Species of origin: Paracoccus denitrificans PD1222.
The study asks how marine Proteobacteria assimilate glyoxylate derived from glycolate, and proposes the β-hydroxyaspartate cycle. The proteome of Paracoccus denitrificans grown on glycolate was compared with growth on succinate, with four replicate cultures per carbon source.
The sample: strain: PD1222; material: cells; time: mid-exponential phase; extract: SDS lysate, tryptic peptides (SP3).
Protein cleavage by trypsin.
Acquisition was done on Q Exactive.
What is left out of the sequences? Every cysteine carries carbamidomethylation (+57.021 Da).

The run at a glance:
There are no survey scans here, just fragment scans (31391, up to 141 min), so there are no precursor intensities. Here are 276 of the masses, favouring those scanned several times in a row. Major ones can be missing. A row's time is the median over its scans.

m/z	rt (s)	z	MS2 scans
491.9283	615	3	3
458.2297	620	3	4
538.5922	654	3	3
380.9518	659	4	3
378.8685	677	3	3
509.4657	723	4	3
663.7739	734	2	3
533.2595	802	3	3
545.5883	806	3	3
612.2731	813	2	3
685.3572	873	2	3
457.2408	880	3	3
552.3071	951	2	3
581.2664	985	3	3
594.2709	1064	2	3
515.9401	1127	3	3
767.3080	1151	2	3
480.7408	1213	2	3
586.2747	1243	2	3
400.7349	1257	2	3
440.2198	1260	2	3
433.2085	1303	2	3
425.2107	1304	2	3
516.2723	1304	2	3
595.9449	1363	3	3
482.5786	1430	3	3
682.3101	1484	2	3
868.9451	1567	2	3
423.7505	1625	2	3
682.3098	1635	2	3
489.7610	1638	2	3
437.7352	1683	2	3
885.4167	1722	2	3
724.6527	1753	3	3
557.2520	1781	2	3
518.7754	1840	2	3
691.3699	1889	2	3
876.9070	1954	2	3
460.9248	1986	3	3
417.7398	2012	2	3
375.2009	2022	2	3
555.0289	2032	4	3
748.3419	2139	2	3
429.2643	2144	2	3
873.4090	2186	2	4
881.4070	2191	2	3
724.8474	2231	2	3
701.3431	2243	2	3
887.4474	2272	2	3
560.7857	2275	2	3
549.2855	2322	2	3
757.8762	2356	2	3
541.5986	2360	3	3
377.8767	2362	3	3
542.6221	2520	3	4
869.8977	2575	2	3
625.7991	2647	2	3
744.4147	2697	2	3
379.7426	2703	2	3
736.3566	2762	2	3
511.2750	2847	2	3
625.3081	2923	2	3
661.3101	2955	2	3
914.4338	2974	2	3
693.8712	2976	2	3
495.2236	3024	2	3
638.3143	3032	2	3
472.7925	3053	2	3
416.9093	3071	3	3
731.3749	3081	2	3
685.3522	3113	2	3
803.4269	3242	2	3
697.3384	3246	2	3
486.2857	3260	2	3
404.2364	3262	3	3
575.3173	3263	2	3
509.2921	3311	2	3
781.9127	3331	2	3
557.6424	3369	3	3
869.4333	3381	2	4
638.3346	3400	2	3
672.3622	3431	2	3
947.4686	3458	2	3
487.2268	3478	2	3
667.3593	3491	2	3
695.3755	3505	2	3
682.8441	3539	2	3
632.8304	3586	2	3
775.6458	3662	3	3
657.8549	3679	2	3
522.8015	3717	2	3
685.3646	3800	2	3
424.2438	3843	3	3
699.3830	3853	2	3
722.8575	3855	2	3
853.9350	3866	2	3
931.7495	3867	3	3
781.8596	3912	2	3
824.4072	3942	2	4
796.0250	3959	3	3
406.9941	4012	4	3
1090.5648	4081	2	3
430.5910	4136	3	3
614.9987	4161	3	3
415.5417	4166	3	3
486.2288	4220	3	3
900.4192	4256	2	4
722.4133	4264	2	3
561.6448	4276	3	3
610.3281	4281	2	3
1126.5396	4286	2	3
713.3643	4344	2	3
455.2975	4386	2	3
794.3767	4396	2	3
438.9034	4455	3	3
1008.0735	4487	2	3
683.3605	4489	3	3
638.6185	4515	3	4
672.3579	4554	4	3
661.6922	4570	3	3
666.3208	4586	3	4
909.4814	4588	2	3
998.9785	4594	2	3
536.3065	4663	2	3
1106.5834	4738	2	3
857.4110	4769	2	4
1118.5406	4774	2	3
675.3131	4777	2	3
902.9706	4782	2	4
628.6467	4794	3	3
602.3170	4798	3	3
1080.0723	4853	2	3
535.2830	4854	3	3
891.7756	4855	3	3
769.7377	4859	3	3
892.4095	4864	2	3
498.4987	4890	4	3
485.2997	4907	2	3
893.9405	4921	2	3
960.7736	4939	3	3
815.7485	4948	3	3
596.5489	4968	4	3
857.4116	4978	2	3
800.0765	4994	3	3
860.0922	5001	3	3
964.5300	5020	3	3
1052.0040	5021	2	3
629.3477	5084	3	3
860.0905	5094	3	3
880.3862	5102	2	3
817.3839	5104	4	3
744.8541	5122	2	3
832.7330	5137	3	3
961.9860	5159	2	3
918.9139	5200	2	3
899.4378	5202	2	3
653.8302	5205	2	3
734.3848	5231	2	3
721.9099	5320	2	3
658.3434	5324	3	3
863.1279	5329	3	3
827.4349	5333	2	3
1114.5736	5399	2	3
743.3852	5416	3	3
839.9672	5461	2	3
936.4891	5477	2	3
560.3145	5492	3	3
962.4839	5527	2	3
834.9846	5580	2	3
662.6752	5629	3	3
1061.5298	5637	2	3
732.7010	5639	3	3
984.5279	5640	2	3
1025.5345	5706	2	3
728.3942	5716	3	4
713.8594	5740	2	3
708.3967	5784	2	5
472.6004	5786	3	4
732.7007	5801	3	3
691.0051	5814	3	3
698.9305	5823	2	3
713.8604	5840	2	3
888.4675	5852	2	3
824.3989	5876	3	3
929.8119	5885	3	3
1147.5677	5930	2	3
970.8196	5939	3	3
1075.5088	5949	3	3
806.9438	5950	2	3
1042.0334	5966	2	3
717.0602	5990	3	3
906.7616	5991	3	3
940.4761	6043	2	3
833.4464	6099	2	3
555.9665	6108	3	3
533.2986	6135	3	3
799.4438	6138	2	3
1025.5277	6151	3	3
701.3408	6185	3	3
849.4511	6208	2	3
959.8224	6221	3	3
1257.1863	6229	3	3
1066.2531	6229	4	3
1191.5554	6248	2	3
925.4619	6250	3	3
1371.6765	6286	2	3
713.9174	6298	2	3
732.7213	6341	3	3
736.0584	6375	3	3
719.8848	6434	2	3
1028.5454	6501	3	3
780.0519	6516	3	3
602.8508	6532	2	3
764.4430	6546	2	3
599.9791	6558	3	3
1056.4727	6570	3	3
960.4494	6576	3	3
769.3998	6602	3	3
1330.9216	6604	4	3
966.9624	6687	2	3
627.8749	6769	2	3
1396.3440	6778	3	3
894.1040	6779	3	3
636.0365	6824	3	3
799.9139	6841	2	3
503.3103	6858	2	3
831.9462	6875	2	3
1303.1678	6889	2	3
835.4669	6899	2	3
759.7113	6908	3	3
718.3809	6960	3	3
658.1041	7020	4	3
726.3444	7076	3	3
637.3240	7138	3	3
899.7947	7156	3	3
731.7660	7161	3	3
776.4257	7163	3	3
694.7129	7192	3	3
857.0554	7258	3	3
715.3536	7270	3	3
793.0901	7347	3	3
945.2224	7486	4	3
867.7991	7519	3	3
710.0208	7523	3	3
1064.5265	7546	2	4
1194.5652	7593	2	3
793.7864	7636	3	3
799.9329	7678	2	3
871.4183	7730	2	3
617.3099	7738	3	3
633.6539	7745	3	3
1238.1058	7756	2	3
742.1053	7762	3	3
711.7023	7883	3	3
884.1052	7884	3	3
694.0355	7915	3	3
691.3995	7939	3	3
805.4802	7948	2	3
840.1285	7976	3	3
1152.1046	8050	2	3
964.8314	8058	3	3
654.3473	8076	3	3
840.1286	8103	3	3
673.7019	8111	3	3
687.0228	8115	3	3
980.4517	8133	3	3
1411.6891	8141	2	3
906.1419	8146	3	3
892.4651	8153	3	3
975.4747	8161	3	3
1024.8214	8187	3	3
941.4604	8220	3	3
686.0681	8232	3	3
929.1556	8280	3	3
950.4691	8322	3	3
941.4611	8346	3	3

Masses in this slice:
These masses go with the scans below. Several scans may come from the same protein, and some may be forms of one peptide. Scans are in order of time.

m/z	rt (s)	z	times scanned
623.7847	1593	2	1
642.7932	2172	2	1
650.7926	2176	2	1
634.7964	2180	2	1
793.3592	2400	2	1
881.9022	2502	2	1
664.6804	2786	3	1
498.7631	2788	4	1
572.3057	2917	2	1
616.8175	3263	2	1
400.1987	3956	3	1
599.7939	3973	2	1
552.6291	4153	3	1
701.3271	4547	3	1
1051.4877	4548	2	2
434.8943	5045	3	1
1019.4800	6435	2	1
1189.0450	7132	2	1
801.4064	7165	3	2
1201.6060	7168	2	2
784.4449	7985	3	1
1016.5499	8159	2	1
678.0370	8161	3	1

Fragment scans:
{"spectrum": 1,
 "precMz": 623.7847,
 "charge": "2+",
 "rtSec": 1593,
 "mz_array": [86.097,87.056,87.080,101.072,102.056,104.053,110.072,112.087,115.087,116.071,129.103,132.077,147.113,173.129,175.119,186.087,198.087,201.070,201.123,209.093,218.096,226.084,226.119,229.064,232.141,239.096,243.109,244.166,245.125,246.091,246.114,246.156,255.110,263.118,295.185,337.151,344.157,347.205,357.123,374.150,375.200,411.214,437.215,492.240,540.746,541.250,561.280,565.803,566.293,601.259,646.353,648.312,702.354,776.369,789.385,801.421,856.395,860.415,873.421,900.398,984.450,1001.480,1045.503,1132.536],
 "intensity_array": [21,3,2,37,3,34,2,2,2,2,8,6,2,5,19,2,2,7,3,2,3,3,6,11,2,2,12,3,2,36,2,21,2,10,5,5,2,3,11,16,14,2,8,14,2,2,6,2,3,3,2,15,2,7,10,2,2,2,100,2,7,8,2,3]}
Candidate sequences:
1. MNQPQSWEAR | near certain, 99%
Protein: Aminotransferase (Pden_3984, A1B956)
Fragment ions: 873.421 [y7]; 101.072 [immonium Q]; 246.091 [b2]; 104.053 [immonium M]; 246.156 [y2]; 175.119 [y1]; 374.150 [b3]; 648.312 [y5]; 375.200 [y3]; 492.240 [y8-H2O++]; 243.109 [NQ internal]; 229.064 [b2-NH3]; 357.123 [b3-NH3]; 1001.480 [y8]; 437.215 [y7++]; 984.450 [y8-NH3]; 776.369 [y6]; 226.119 [QP internal]; 561.280 [y4]; 87.056 [immonium N]; 102.056 [immonium E]; 218.096 [a2]; 856.395 [y7-NH3]; 112.087 [immonium R-NH3]

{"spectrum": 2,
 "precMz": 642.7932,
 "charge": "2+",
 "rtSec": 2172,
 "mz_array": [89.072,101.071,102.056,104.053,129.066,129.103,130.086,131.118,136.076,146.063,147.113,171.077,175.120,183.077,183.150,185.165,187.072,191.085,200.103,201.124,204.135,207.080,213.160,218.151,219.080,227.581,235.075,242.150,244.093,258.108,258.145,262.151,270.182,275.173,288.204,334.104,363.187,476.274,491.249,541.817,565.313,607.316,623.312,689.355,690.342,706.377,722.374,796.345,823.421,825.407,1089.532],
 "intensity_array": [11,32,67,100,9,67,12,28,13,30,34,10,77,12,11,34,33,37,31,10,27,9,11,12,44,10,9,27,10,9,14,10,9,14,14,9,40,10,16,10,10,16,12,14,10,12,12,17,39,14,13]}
Candidate sequences:
1. MSDQTVM(+15.99)LSEK | near certain, 99%
Protein: Aminotransferase (Pden_3984, A1B956)
Fragment ions: 104.053 [immonium M]; 102.056 [immonium E]; 129.103 [y1-H2O]; 219.080 [b2]; 363.187 [y3]; 823.421 [y7]; 191.085 [a2]; 147.113 [y1]; 101.071 [immonium Q]; 258.145 [y2-H2O]; 623.312 [y5]; 722.374 [y6]; 130.086 [y1-NH3]; 476.274 [y4]; 334.104 [b3]

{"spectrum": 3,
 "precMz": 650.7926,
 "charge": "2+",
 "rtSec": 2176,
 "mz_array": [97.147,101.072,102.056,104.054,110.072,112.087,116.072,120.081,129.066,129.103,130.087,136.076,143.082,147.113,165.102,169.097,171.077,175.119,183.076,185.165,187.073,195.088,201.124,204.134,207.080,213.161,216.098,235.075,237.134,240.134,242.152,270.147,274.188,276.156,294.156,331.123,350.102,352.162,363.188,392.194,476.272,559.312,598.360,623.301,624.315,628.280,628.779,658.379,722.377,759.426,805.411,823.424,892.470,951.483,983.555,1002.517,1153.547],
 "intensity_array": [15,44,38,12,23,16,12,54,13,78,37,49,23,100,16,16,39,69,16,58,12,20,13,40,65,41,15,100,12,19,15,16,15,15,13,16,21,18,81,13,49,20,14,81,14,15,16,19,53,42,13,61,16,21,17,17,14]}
Compared with scan 2, this peptide measures about 16.00 Da heavier. Shared peaks include that scan's y1, y3, y4, y6 and y7. Shifted by that mass: scan 2's b2 to 235.075, b3 to 350.102.
Candidate sequences:
1. M(+15.99)SDQTVM(+15.99)LSEK | near certain, 99%
Protein: Aminotransferase (Pden_3984, A1B956)
Fragment ions: 147.113 [y1]; 235.075 [b2]; 363.188 [y3]; 129.103 [y1-H2O]; 207.080 [a2]; 823.424 [y7]; 722.377 [y6]; 476.272 [y4]; 101.072 [immonium Q]; 759.426 [y7-CH4SO]; 171.077 [b2-CH4SO]; 102.056 [immonium E]; 130.087 [y1-NH3]; 951.483 [y8]; 350.102 [b3]; 559.312 [y5-CH4SO]; 658.379 [y6-CH4SO]; 1002.517 [y9-CH4SO]; 331.123 [SDQ internal]; 276.156 [y2]; 1153.547 [y10]; 201.124 [TV internal]; 805.411 [y7-H2O]; 104.054 [immonium M]

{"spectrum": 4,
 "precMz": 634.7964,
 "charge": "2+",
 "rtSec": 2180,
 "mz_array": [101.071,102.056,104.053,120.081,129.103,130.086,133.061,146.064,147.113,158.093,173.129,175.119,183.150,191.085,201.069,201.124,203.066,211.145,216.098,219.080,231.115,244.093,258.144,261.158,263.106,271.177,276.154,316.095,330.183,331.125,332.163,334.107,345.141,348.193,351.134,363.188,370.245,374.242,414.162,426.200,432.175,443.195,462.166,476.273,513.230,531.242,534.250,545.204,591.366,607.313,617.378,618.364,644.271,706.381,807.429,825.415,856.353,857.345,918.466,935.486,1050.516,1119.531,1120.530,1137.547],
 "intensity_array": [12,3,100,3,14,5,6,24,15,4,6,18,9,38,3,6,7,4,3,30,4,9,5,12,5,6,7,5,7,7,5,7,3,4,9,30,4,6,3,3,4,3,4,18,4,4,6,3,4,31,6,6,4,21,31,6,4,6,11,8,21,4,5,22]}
Against scan 2, this peptide measures about 15.99 Da lighter. Shared peaks include that scan's b2, b3, y1, y3 and y4. Shifted by that mass: scan 2's y5 to 607.313, y6 to 706.381, y7 to 807.429.
Candidate sequences:
1. MSDQTVMLSEK | near certain, 99%
Protein: Aminotransferase (Pden_3984, A1B956)
Fragment ions: 104.053 [immonium M]; 191.085 [a2]; 807.429 [y7]; 607.313 [y5]; 363.188 [y3]; 219.080 [b2]; 1137.547 [y10]; 706.381 [y6]; 1050.516 [y9]; 476.273 [y4]; 147.113 [y1]; 129.103 [y1-H2O]; 101.071 [immonium Q]; 918.466 [y8-NH3]; 244.093 [DQ internal]; 935.486 [y8]; 334.107 [b3]; 276.154 [y2]; 203.066 [SD internal]; 331.125 [SDQ internal]; 173.129 [TV-CO internal]; 201.124 [TV internal]; 1120.530 [y10-NH3]; 316.095 [b3-H2O]; 130.086 [y1-NH3]; 258.144 [y2-H2O]; 332.163 [TVM internal]; 1119.531 [y10-H2O]; 231.115 [VM internal]; 432.175 [SDQT internal]; 462.166 [b4]; 644.271 [b6-H2O]; 345.141 [DQT internal]; 102.056 [immonium E]; 545.204 [b5-H2O]; 201.069 [b2-H2O]; 216.098 [DQ-CO internal]

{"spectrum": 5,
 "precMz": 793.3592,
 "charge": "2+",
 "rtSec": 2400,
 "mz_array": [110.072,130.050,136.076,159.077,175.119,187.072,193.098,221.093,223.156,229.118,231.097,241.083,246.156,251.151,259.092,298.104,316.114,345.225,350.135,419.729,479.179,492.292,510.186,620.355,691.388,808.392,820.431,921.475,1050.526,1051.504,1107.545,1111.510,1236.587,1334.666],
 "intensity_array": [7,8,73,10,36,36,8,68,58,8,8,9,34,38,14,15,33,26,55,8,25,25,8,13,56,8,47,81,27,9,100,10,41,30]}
Candidate sequences:
1. YGEEGETEAQFVAR | near certain, 99%
Protein: Aminotransferase (Pden_3984, A1B956)
Fragment ions: 1107.545 [y10]; 921.475 [y8]; 136.076 [immonium Y]; 221.093 [b2]; 691.388 [y6]; 350.135 [b3]; 820.431 [y7]; 1236.587 [y11]; 187.072 [GE internal]; 175.119 [y1]; 246.156 [y2]; 316.114 [GEE internal]; 1050.526 [y9]; 345.225 [y3]; 479.179 [b4]; 492.292 [y4]; 298.104 [GEE-H2O internal]; 259.092 [EE internal]; 620.355 [y5]; 159.077 [GE-CO internal]; 241.083 [EE-H2O internal]; 193.098 [a2]; 231.097 [ET internal]

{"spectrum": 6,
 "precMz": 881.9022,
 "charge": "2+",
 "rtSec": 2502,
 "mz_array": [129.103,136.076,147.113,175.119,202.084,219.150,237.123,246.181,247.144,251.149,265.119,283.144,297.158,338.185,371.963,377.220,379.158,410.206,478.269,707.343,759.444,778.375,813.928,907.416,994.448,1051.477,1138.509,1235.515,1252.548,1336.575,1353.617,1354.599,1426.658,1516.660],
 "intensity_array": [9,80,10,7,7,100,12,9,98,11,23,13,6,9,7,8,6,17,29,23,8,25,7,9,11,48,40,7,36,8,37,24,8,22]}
Candidate sequences:
1. VFYTNSGSEANDTMVK | near certain, 99%
Protein: Aminotransferase (Pden_3984, A1B956)
Fragment ions: 219.150 [a2]; 247.144 [b2]; 136.076 [immonium Y]; 1051.477 [y10]; 1138.509 [y11]; 1353.617 [y13]; 1252.548 [y12]; 478.269 [y4]; 778.375 [y7]; 265.119 [YT internal]; 707.343 [y6]; 1516.660 [y14]; 410.206 [b3]; 237.123 [YT-CO internal]; 994.448 [y9]; 147.113 [y1]; 907.416 [y8]; 246.181 [y2]; 129.103 [y1-H2O]; 377.220 [y3]; 1336.575 [y13-NH3]; 1235.515 [y12-NH3]; 202.084 [NS internal]; 379.158 [YTN internal]

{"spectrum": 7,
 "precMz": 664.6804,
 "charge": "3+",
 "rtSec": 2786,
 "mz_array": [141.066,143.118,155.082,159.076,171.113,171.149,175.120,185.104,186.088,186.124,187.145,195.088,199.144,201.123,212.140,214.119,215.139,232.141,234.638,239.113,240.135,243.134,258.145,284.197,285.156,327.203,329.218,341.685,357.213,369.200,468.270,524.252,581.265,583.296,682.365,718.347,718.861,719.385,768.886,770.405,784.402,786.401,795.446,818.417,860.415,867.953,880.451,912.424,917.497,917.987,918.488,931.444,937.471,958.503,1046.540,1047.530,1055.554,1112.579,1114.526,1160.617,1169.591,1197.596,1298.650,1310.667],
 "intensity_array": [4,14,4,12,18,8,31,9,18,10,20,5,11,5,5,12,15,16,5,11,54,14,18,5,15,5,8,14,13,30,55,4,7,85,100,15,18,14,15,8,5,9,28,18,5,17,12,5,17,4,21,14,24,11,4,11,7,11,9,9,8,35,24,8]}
Candidate sequences:
1. GTVVVTHGEGPYIVDVHGR | near certain, 99%
Protein: Aminotransferase (Pden_3984, A1B956)
Fragment ions: 682.365 [y6]; 583.296 [y5]; 468.270 [y4]; 240.135 [b3-H2O]; 1197.596 [b12]; 175.120 [y1]; 369.200 [y3]; 795.446 [y7]; 1298.650 [y12]; 937.471 [b10]; 258.145 [b3]; 818.417 [y15++]; 867.953 [y16++]; 917.497 [y17++]; 232.141 [y2]; 718.347 [y13++]; 768.886 [y14++]; 341.685 [y6++]; 357.213 [b4]; 880.451 [b9]; 159.076 [b2]; 958.503 [y8]; 239.113 [TH internal]; 1112.579 [y10]; 199.144 [VV internal]; 185.104 [y3++]; 1169.591 [a12]; 171.149 [VV-CO internal]; 329.218 [a4]; 1310.667 [b13]; 1055.554 [y9]; 234.638 [y4++]; 195.088 [HG internal]; 201.123 [TV internal]; 141.066 [b2-H2O]; 155.082 [GP internal]

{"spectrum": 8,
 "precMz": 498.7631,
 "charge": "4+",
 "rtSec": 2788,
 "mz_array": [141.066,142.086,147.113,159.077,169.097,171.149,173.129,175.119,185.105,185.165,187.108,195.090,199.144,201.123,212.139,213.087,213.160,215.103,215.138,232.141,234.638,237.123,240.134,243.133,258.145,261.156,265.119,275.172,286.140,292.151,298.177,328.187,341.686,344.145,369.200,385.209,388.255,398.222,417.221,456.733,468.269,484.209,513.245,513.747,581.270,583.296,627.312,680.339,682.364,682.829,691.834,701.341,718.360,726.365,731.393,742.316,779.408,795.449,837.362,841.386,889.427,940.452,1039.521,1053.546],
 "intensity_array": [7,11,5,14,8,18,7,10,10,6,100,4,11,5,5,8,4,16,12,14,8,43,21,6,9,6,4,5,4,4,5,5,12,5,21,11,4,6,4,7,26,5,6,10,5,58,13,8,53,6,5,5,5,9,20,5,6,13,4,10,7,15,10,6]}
Same neutral mass as scan 7, at another charge and at about the same time. The peaks in common include scan 7's y3++, y4, y4++, y5, y6, y6++, y7 and y13++.
Candidate sequences:
1. GTVVVTHGEGPYIVDVHGR | near certain, 99%
Protein: Aminotransferase (Pden_3984, A1B956)
Fragment ions: 583.296 [y5]; 682.364 [y6]; 468.269 [y4]; 240.134 [b3-H2O]; 369.200 [y3]; 232.141 [y2]; 159.077 [b2]; 795.449 [y7]; 341.686 [y6++]; 175.119 [y1]; 185.105 [y3++]; 258.145 [b3]; 234.638 [y4++]; 141.066 [b2-H2O]; 328.187 [IVD internal]; 718.360 [y13++]; 292.151 [y5++]

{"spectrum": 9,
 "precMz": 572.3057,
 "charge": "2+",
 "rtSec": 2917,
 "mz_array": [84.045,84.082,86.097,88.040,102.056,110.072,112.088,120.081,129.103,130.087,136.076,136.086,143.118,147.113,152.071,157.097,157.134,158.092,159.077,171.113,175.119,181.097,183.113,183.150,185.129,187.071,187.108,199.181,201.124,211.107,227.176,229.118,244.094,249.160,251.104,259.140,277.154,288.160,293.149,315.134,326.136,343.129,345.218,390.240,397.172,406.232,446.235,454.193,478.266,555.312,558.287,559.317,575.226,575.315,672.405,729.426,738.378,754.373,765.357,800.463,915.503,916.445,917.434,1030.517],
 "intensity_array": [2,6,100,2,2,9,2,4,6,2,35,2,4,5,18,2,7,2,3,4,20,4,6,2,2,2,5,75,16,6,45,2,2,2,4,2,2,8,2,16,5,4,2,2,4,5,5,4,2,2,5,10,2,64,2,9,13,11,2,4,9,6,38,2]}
Candidate sequences:
1. EVDAGLIEAAR | near certain, 99%
Protein: Binding-protein-dependent transport systems inner membrane component (Pden_4307, A1BA27)
Fragment ions: 86.097 [immonium L/I]; 175.119 [y1]; 201.124 [a2]; 559.317 [y5]; 729.426 [y7]; 211.107 [b2-H2O]; 326.136 [b3-H2O]; 446.235 [y4]; 397.172 [b4-H2O]; 800.463 [y8]; 454.193 [b5-H2O]; 102.056 [a1]; 84.045 [immonium E-H2O]; 244.094 [DAG internal]; 672.405 [y6]; 229.118 [b2]; 112.088 [immonium R-NH3]; 88.040 [immonium D]; 158.092 [y1-NH3]

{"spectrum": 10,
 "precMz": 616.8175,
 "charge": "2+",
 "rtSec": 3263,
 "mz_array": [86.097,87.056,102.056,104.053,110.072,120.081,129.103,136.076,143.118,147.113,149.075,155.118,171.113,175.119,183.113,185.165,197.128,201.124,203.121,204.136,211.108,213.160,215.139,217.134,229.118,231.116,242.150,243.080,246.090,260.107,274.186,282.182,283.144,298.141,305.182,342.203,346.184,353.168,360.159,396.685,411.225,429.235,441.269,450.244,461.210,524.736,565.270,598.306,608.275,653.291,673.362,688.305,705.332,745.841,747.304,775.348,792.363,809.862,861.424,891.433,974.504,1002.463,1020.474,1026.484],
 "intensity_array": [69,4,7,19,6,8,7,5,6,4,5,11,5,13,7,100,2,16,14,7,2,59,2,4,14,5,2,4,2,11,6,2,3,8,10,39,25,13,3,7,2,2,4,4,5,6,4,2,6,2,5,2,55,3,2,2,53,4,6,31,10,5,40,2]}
Candidate sequences:
1. LVEVSPFDNGR | near certain, 99%
Protein: Aminotransferase (Pden_3984, A1B956)
Fragment ions: 185.165 [a2]; 86.097 [immonium L/I]; 213.160 [b2]; 705.332 [y6]; 792.363 [y7]; 1020.474 [y9]; 342.203 [b3]; 891.433 [y8]; 346.184 [y3]; 201.124 [VE-CO internal]; 229.118 [VE internal]; 175.119 [y1]; 353.168 [y6++]; 120.081 [immonium F]; 396.685 [y7++]; 102.056 [immonium E]; 608.275 [y5]; 1002.463 [y9-H2O]; 461.210 [y4]; 441.269 [b4]; 87.056 [immonium N]; 688.305 [y6-NH3]; 211.108 [VE-H2O internal]

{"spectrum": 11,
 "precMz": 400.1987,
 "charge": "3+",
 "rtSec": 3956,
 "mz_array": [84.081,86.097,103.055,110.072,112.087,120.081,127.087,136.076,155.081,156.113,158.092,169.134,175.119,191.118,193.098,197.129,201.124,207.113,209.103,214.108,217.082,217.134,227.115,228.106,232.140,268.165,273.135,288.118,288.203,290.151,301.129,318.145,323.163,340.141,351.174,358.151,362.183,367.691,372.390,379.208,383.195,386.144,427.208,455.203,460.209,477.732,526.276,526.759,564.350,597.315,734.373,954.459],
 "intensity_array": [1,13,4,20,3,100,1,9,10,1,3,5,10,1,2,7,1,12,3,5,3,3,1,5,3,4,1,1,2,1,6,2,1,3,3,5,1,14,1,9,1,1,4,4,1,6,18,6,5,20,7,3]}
Candidate sequences:
1. FPGYHAFFGR | near certain, 99%
Protein: Aminotransferase (Pden_3984, A1B956)
Fragment ions: 120.081 [immonium F]; 597.315 [y5]; 110.072 [immonium H]; 526.276 [y4]; 367.691 [y6++]; 175.119 [y1]; 155.081 [PG internal]; 379.208 [y3]; 136.076 [immonium Y]; 734.373 [y6]; 301.129 [YH internal]; 477.732 [y8++]; 358.151 [GYH internal]; 455.203 [PGYH internal]; 954.459 [y8]; 232.140 [y2]; 351.174 [y9+++]; 217.134 [a2]; 158.092 [y1-NH3]; 209.103 [HA internal]; 112.087 [immonium R-NH3]; 318.145 [PGY internal]; 362.183 [y3-NH3]; 273.135 [YH-CO internal]; 227.115 [b2-H2O]; 127.087 [PG-CO internal]

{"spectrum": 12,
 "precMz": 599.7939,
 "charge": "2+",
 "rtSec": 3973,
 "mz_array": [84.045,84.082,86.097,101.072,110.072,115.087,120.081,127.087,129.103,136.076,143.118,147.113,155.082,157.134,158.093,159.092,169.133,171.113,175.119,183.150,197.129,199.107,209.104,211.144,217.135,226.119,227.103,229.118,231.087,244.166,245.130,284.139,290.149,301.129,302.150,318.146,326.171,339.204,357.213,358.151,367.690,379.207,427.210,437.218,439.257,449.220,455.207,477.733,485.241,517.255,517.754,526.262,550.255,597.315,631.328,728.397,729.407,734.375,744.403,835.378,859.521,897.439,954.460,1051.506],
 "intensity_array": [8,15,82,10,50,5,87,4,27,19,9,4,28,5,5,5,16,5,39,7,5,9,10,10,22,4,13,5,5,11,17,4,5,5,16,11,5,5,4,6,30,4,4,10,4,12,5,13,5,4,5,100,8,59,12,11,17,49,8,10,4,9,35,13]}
Same neutral mass as scan 11, at another charge and at about the same time. The peaks in common include scan 11's y1, y3, y5, y6, y6++, y8 and y8++.
Candidate sequences:
1. FPGYHAFFGR | near certain, 99%
Protein: Aminotransferase (Pden_3984, A1B956)
Fragment ions: 526.262 [y9++]; 120.081 [immonium F]; 597.315 [y5]; 110.072 [immonium H]; 734.375 [y6]; 175.119 [y1]; 954.460 [y8]; 367.690 [y6++]; 155.082 [PG internal]; 217.135 [a2]; 136.076 [immonium Y]; 245.130 [b2]; 302.150 [b3]; 1051.506 [y9]; 477.733 [y8++]; 449.220 [y7++]; 318.146 [PGY internal]; 209.104 [HA internal]; 897.439 [y7]; 358.151 [GYH internal]; 158.093 [y1-NH3]; 301.129 [YH internal]; 455.207 [PGYH internal]; 379.207 [y3]; 127.087 [PG-CO internal]; 284.139 [b3-H2O]

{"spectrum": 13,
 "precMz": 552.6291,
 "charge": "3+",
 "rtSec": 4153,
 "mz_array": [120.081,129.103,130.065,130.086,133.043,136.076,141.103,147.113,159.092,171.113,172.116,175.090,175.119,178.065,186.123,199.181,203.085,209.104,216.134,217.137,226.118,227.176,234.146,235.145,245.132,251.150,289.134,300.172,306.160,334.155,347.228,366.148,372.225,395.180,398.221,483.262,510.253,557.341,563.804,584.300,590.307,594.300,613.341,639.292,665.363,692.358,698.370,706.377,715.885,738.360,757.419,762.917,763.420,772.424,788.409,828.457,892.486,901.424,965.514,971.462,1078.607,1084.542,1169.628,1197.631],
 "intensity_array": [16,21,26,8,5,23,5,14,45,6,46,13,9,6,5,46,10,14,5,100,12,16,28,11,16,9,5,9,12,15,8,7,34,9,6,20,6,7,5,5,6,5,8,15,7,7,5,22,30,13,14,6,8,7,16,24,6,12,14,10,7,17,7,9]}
Candidate sequences:
1. MLWFLHAAEGKPQK | near certain, 99%
Protein: Aminotransferase (Pden_3984, A1B956)
Fragment ions: 217.137 [a2]; 159.092 [immonium W]; 372.225 [y3]; 828.457 [y8]; 706.377 [y12++]; 129.103 [y1-H2O]; 483.262 [y9++]; 120.081 [immonium F]; 245.132 [b2]; 147.113 [y1]; 757.419 [y7]; 965.514 [y9]; 130.086 [y1-NH3]; 613.341 [y11++]; 763.420 [y13++ 13C]; 1078.607 [y10]; 557.341 [y5]; 762.917 [y13++]; 398.221 [FLH internal]; 584.300 [WFLH internal]

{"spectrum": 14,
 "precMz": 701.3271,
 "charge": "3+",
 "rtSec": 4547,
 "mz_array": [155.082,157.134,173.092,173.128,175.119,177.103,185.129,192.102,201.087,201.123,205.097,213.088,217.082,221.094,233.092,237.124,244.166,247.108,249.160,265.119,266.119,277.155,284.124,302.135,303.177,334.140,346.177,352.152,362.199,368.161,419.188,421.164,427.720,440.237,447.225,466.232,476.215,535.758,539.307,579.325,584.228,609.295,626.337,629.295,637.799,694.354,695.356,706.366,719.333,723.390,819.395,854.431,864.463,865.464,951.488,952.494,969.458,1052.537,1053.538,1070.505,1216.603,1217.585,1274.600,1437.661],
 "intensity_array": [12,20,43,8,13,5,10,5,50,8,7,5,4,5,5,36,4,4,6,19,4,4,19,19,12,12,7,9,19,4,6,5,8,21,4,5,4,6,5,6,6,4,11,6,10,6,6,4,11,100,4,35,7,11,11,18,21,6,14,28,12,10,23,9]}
Candidate sequences:
1. AETYSLYGFTDMPSVHQR | near certain, 99%
Protein: Aminotransferase (Pden_3984, A1B956)
Fragment ions: 723.390 [y6]; 201.087 [b2]; 173.092 [a2]; 237.124 [TY-CO internal]; 854.431 [y7]; 1070.505 [y9]; 1274.600 [y11]; 440.237 [y3]; 969.458 [y8]; 302.135 [b3]; 362.199 [y6++]; 265.119 [TY internal]; 284.124 [b3-H2O]; 175.119 [y1]; 303.177 [y2]; 334.140 [TYS-H2O internal]; 626.337 [y5]; 719.333 [y12++]; 1217.585 [y10]; 637.799 [y11++]; 352.152 [TYS internal]; 1437.661 [y12]; 173.128 [SL-CO internal]; 427.720 [y7++]; 201.123 [SL internal]; 205.097 [GF internal]; 535.758 [y9++]; 249.160 [LY-CO internal]; 629.295 [y11-NH3++]; 539.307 [y4]; 221.094 [YG internal]; 177.103 [GF-CO internal]; 217.082 [TD internal]; 368.161 [YGF internal]; 609.295 [y10++]; 247.108 [TY-H2O internal]; 819.395 [y14++]; 706.366 [y6-NH3]; 277.155 [LY internal]

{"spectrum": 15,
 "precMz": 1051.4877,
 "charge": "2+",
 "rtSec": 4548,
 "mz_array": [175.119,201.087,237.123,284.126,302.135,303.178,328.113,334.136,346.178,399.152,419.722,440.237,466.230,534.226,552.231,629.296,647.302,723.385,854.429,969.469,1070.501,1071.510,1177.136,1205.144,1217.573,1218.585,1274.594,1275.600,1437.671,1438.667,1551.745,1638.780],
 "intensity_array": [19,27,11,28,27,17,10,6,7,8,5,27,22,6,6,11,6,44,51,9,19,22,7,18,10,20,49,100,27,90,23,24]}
The same neutral mass as scan 14, in a different charge state and at about the same time. Recurring here: that scan's y2, y3, y6, y7, y9, y10, y11 and y12.
Candidate sequences:
1. AETYSLYGFTDMPSVHQR | near certain, 99%
Protein: Aminotransferase (Pden_3984, A1B956)
Fragment ions: 854.429 [y7]; 1274.594 [y11]; 723.385 [y6]; 284.126 [b3-H2O]; 302.135 [b3]; 201.087 [b2]; 1437.671 [y12]; 440.237 [y3]; 1071.510 [y9 13C]; 1070.501 [y9]; 175.119 [y1]; 303.178 [y2]; 1217.573 [y10]; 647.302 [b6-H2O]; 552.231 [b5]

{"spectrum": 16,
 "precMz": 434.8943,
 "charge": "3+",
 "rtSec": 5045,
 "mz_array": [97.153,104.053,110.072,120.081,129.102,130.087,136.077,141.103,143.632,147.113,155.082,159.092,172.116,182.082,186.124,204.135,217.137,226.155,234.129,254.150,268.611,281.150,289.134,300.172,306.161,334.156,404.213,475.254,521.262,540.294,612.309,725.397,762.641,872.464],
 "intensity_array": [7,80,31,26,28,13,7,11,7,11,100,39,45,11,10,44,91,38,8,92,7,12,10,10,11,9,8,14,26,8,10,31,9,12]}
Against scan 13, the neutral mass is about 353.20 Da lighter. Shared peaks include scan 13's y1. Moved by the same mass: scan 13's y5 to 204.135 (y2 here), y7 to 404.213 (y4 here), y8 to 475.254 (y5 here), y9 to 612.309 (y6 here), y10 to 725.397 (y7 here).
Candidate sequences:
1. MLWFLHAAEGK | near certain, 99%
Protein: Aminotransferase (Pden_3984, A1B956)
Fragment ions: 217.137 [a2]; 104.053 [immonium M]; 204.135 [y2]; 159.092 [immonium W]; 725.397 [y7]; 110.072 [immonium H]; 129.102 [y1-H2O]; 120.081 [immonium F]; 521.262 [y9-NH3++]; 475.254 [y5]; 130.087 [y1-NH3]; 872.464 [y8]; 147.113 [y1]; 306.161 [WF-CO internal]; 186.124 [y2-H2O]; 612.309 [y6]; 300.172 [LW internal]; 334.156 [WF internal]; 404.213 [y4]

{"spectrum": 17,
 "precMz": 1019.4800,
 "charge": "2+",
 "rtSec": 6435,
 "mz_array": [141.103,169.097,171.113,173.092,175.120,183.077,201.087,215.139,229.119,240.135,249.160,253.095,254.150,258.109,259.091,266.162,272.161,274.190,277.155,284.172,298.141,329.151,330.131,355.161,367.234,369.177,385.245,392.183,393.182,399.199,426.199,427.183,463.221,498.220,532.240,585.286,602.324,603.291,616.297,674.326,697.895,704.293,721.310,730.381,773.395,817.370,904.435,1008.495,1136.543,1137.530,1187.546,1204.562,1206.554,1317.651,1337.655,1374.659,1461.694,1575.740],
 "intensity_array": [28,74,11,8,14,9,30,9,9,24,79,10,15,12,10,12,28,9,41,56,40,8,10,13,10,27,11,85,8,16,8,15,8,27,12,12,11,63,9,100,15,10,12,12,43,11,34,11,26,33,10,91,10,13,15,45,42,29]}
Candidate sequences:
1. YLDANSGLWNMVAGFDHK | near certain, 99%
Protein: Aminotransferase (Pden_3984, A1B956)
Fragment ions: 674.326 [y6]; 1204.562 [y10]; 392.183 [b3]; 249.160 [a2]; 603.291 [y5]; 284.172 [y2]; 1374.659 [y12]; 773.395 [y7]; 1461.694 [y13]; 277.155 [b2]; 904.435 [y8]; 1575.740 [y14]; 399.199 [y3]; 1317.651 [y11]; 721.310 [b7]; 266.162 [y2-H2O]; 817.370 [b8-NH3]; 171.113 [GL internal]; 253.095 [DH internal]; 704.293 [b7-NH3]; 229.119 [LD internal]; 463.221 [b4]

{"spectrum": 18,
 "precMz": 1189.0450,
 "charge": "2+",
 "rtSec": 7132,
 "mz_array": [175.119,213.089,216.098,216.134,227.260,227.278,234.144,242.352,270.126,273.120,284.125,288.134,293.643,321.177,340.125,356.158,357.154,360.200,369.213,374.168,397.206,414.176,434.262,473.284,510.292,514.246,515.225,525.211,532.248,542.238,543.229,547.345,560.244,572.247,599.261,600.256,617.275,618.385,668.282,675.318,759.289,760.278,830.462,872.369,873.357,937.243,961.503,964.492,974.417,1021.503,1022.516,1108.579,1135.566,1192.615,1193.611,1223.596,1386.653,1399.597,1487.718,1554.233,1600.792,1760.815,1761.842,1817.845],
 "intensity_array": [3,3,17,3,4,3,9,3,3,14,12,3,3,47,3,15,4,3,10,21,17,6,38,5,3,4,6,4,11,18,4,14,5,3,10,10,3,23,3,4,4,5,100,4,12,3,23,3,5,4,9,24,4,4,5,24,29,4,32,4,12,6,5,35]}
Candidate sequences:
1. TGNTWGCLTYDFMPDAIISSK | near certain, 99%
Protein: Aminotransferase (Pden_3984, A1B956)
Fragment ions: 830.462 [y8]; 321.177 [y3]; 434.262 [y4]; 1817.845 [y16]; 1487.718 [y13]; 1386.653 [y12]; 1108.579 [y10]; 1223.596 [y11]; 618.385 [y6]; 961.503 [y9]; 374.168 [b4]; 542.238 [b5-H2O]; 397.206 [PDAI internal]; 216.098 [NT internal]; 356.158 [b4-H2O]; 547.345 [y5]; 273.120 [b3]; 873.357 [b8-NH3]; 284.125 [PDA internal]; 1600.792 [y14]; 532.248 [a5]; 599.261 [b6-H2O]; 234.144 [y2]; 1760.815 [y15]; 560.244 [b5]; 974.417 [b9-NH3]; 760.278 [b7-NH3]; 759.289 [b7-H2O]; 872.369 [b8-H2O]; 543.229 [b5-NH3]; 617.275 [b6]; 288.134 [TW internal]; 510.292 [PDAII internal]; 216.134 [y2-H2O]; 213.089 [PD internal]; 270.126 [TW-H2O internal]

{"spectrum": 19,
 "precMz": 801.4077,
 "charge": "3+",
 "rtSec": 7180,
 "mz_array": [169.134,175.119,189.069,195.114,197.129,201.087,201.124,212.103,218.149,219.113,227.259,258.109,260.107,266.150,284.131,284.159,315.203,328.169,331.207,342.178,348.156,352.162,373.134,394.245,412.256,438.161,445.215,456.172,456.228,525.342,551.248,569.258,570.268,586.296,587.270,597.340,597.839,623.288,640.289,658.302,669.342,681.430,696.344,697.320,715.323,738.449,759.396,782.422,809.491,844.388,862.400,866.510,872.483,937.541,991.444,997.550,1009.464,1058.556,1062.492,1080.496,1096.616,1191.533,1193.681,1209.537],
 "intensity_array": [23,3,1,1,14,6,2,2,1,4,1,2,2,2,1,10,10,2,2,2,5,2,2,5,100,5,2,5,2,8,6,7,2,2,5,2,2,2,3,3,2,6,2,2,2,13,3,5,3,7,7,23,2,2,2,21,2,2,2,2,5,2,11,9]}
Candidate sequences:
1. EGADTIAGFFAEPVMGAGGVIPPAK | near certain, 99%
Protein: Aminotransferase (Pden_3984, A1B956)
Fragment ions: 412.256 [y4]; 866.510 [y10]; 169.134 [PV-CO internal]; 997.550 [y11]; 197.129 [PV internal]; 738.449 [y8]; 1193.681 [y13]; 315.203 [y3]; 1209.537 [b12]; 525.342 [y5]; 569.258 [b6-H2O]; 862.400 [b9]; 844.388 [b9-H2O]; 201.087 [AE internal]; 681.430 [y7]; 1096.616 [y12]; 394.245 [y4-H2O]; 456.172 [b5-H2O]; 587.270 [b6]; 348.156 [FAE internal]; 219.113 [FA internal]; 809.491 [y9]; 658.302 [b7]; 640.289 [b7-H2O]; 697.320 [b8-H2O]; 597.839 [y13++ 13C]; 1080.496 [b11]; 991.444 [b10-H2O]; 597.340 [y13++]; 1191.533 [b12-H2O]; 1009.464 [b10]; 258.109 [b3]; 373.134 [b4]; 456.228 [PVMGA internal]; 266.150 [PPA internal]; 260.107 [MGA internal]; 201.124 [y2-NH3]; 715.323 [b8]; 1062.492 [b11-H2O]; 328.169 [PVM internal]; 189.069 [MG internal]; 195.114 [PP internal]; 218.149 [y2]

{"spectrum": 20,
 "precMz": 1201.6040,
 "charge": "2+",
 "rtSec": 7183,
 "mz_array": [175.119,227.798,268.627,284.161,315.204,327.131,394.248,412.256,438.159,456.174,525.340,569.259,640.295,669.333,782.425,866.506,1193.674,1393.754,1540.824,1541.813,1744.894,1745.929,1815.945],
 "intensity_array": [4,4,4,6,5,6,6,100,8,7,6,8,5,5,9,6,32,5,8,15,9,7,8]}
The same neutral mass as scan 19, at another charge and at about the same time. Recurring here: scan 19's y3, y4, y5, y10 and y13.
Candidate sequences:
1. EGADTIAGFFAEPVMGAGGVIPPAK | very likely, 90%
Protein: Aminotransferase (Pden_3984, A1B956)
Fragment ions: 412.256 [y4]; 1193.674 [y13]; 1815.945 [y19]; 569.259 [b6-H2O]; 1540.824 [y16]; 456.174 [b5-H2O]; 525.340 [y5]; 394.248 [y4-H2O]; 866.506 [y10]; 1393.754 [y15]; 315.204 [y3]; 640.295 [b7-H2O]

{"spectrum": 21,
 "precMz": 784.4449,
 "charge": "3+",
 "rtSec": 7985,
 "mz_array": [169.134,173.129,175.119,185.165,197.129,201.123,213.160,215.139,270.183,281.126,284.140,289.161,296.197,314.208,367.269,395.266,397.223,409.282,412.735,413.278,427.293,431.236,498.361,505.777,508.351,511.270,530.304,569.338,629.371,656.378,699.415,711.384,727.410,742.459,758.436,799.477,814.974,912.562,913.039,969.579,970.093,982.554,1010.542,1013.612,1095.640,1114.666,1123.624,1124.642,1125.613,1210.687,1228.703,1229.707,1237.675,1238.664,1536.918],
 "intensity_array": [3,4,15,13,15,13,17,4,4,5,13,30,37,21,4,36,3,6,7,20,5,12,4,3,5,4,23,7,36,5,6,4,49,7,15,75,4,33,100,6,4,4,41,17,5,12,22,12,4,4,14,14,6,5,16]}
Candidate sequences:
1. RGELLSAPWLNTTLGLVVNAAR | near certain, 99%
Protein: Binding-protein-dependent transport systems inner membrane component (Pden_4307, A1BA27)
Fragment ions: 799.477 [y8]; 727.410 [b7]; 1010.542 [b9]; 296.197 [LLS-H2O internal]; 629.371 [y6]; 912.562 [y9]; 530.304 [y5]; 1123.624 [b10]; 314.208 [LLS internal]; 213.160 [LV internal]; 1013.612 [y10]; 197.129 [TL-H2O internal]; 175.119 [y1]; 1229.707 [y12 13C]; 1228.703 [y12]; 201.123 [LS internal]; 284.140 [PW internal]; 185.165 [LV-CO internal]; 1114.666 [y11]; 431.236 [y4]; 742.459 [y7]; 569.338 [b5]; 412.735 [b8++]; 1237.675 [b11]; 699.415 [a7]; 656.378 [b6]; 711.384 [b13-H2O++]; 1210.687 [y12-H2O]; 982.554 [a9]; 215.139 [TL internal]; 511.270 [PWLN internal]; 173.129 [LS-CO internal]; 270.183 [GLV internal]; 505.777 [b9++]; 397.223 [PWL internal]

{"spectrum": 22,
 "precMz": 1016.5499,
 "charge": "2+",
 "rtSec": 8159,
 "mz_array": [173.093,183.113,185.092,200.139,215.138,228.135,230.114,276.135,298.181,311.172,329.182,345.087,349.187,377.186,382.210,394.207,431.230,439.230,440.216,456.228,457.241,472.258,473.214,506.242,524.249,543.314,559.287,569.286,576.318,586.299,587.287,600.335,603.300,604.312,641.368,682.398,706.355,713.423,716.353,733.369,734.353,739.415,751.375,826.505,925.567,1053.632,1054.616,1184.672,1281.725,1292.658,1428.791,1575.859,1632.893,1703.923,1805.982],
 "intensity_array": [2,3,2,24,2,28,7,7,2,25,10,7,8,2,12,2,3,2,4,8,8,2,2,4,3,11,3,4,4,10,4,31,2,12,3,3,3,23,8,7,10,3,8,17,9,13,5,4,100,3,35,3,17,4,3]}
Candidate sequences:
1. NLTAGFFPMGAVILGPDLAK | near certain, 99%
Protein: Aminotransferase (Pden_3984, A1B956)
Fragment ions: 1281.725 [y13]; 1428.791 [y14]; 600.335 [y6]; 228.135 [b2]; 311.172 [b3-H2O]; 200.139 [a2]; 713.423 [y7]; 1632.893 [y16]; 826.505 [y8]; 1053.632 [y11]; 604.312 [b6]; 382.210 [b4-H2O]; 543.314 [y5]; 586.299 [b6-H2O]; 329.182 [b3]; 734.353 [b7-NH3]; 925.567 [y9]; 751.375 [b7]; 457.241 [b5]; 456.228 [PMGAV internal]; 733.369 [b7-H2O]; 230.114 [TAG internal]; 276.135 [AGF internal]; 587.287 [b6-NH3]; 1184.672 [y12]; 1703.923 [y17]; 440.216 [b5-NH3]; 576.318 [a6]; 1575.859 [y15]; 641.368 [y13++]; 439.230 [b5-H2O]; 173.093 [TA internal]; 215.138 [LT internal]

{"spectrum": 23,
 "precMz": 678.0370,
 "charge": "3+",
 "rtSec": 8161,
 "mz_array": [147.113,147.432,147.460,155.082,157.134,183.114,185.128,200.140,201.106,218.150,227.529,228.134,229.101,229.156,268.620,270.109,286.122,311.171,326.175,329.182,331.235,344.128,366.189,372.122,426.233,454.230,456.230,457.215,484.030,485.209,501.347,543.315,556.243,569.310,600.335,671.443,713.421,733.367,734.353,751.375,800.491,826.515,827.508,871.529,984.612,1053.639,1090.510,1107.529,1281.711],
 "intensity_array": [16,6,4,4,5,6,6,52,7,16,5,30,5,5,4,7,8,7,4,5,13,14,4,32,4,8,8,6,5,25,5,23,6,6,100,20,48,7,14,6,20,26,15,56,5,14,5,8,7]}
Same neutral mass as scan 22, in a different charge state and at about the same time. The peaks in common include that scan's b3, b7, y5, y6, y7, y8, y11 and y13.
Candidate sequences:
1. NLTAGFFPMGAVILGPDLAK | near certain, 99%
Protein: Aminotransferase (Pden_3984, A1B956)
Fragment ions: 600.335 [y6]; 200.140 [a2]; 713.421 [y7]; 228.134 [b2]; 826.515 [y8]; 543.315 [y5]; 147.113 [y1]; 218.150 [y2]; 734.353 [b7-NH3]; 1053.639 [y11]; 331.235 [y3]; 286.122 [PMG internal]; 1107.529 [b11]; 456.230 [PMGAV internal]; 201.106 [PM-CO internal]; 270.109 [GPD internal]; 311.171 [b3-H2O]; 733.367 [b7-H2O]; 1281.711 [y13]; 185.128 [LA internal]; 569.310 [PMGAVI internal]; 751.375 [b7]; 329.182 [b3]; 1090.510 [b11-NH3]; 229.101 [PM internal]; 157.134 [LA-CO internal]; 155.082 [GP internal]

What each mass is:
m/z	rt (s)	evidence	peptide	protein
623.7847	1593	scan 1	MNQPQSWEAR	Aminotransferase (A1B956)
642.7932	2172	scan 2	MSDQTVM(+15.99)LSEK	Aminotransferase (A1B956)
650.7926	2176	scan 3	M(+15.99)SDQTVM(+15.99)LSEK	Aminotransferase (A1B956)
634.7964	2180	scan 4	MSDQTVMLSEK	Aminotransferase (A1B956)
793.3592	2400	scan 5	YGEEGETEAQFVAR	Aminotransferase (A1B956)
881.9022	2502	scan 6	VFYTNSGSEANDTMVK	Aminotransferase (A1B956)
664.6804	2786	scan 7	GTVVVTHGEGPYIVDVHGR	Aminotransferase (A1B956)
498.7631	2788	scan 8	GTVVVTHGEGPYIVDVHGR	Aminotransferase (A1B956)
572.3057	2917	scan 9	EVDAGLIEAAR	Binding-protein-dependent transport systems inner membrane component (A1BA27)
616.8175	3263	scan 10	LVEVSPFDNGR	Aminotransferase (A1B956)
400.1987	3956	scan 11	FPGYHAFFGR	Aminotransferase (A1B956)
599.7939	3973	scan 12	FPGYHAFFGR	Aminotransferase (A1B956)
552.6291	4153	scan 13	MLWFLHAAEGKPQK	Aminotransferase (A1B956)
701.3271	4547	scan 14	AETYSLYGFTDMPSVHQR	Aminotransferase (A1B956)
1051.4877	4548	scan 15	AETYSLYGFTDMPSVHQR	Aminotransferase (A1B956)
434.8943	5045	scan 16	MLWFLHAAEGK	Aminotransferase (A1B956)
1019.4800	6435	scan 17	YLDANSGLWNMVAGFDHK	Aminotransferase (A1B956)
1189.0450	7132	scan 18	TGNTWGCLTYDFMPDAIISSK	Aminotransferase (A1B956)
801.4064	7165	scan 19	EGADTIAGFFAEPVMGAGGVIPPAK	Aminotransferase (A1B956)
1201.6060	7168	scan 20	EGADTIAGFFAEPVMGAGGVIPPAK	Aminotransferase (A1B956)
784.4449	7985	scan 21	RGELLSAPWLNTTLGLVVNAAR	Binding-protein-dependent transport systems inner membrane component (A1BA27)
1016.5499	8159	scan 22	NLTAGFFPMGAVILGPDLAK	Aminotransferase (A1B956)
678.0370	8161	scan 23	NLTAGFFPMGAVILGPDLAK	Aminotransferase (A1B956)

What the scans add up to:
- Scans 1, 2, 3, 4, 5, 6, 7, 8, 10, 11, 12, 13, 14, 15, 16, 17, 18, 19, 20, 22 and 23: 14 peptides of Aminotransferase (Pden_3984, A1B956). These scans cover residues 1-47, 49-66, 79-140, 187-200, 212-236 and 265-305 of its 453 residues.
- Scans 9 and 21: 2 peptides of Binding-protein-dependent transport systems inner membrane component (Pden_4307, A1BA27). These scans cover residues 43-64 and 114-124 of its 224 residues.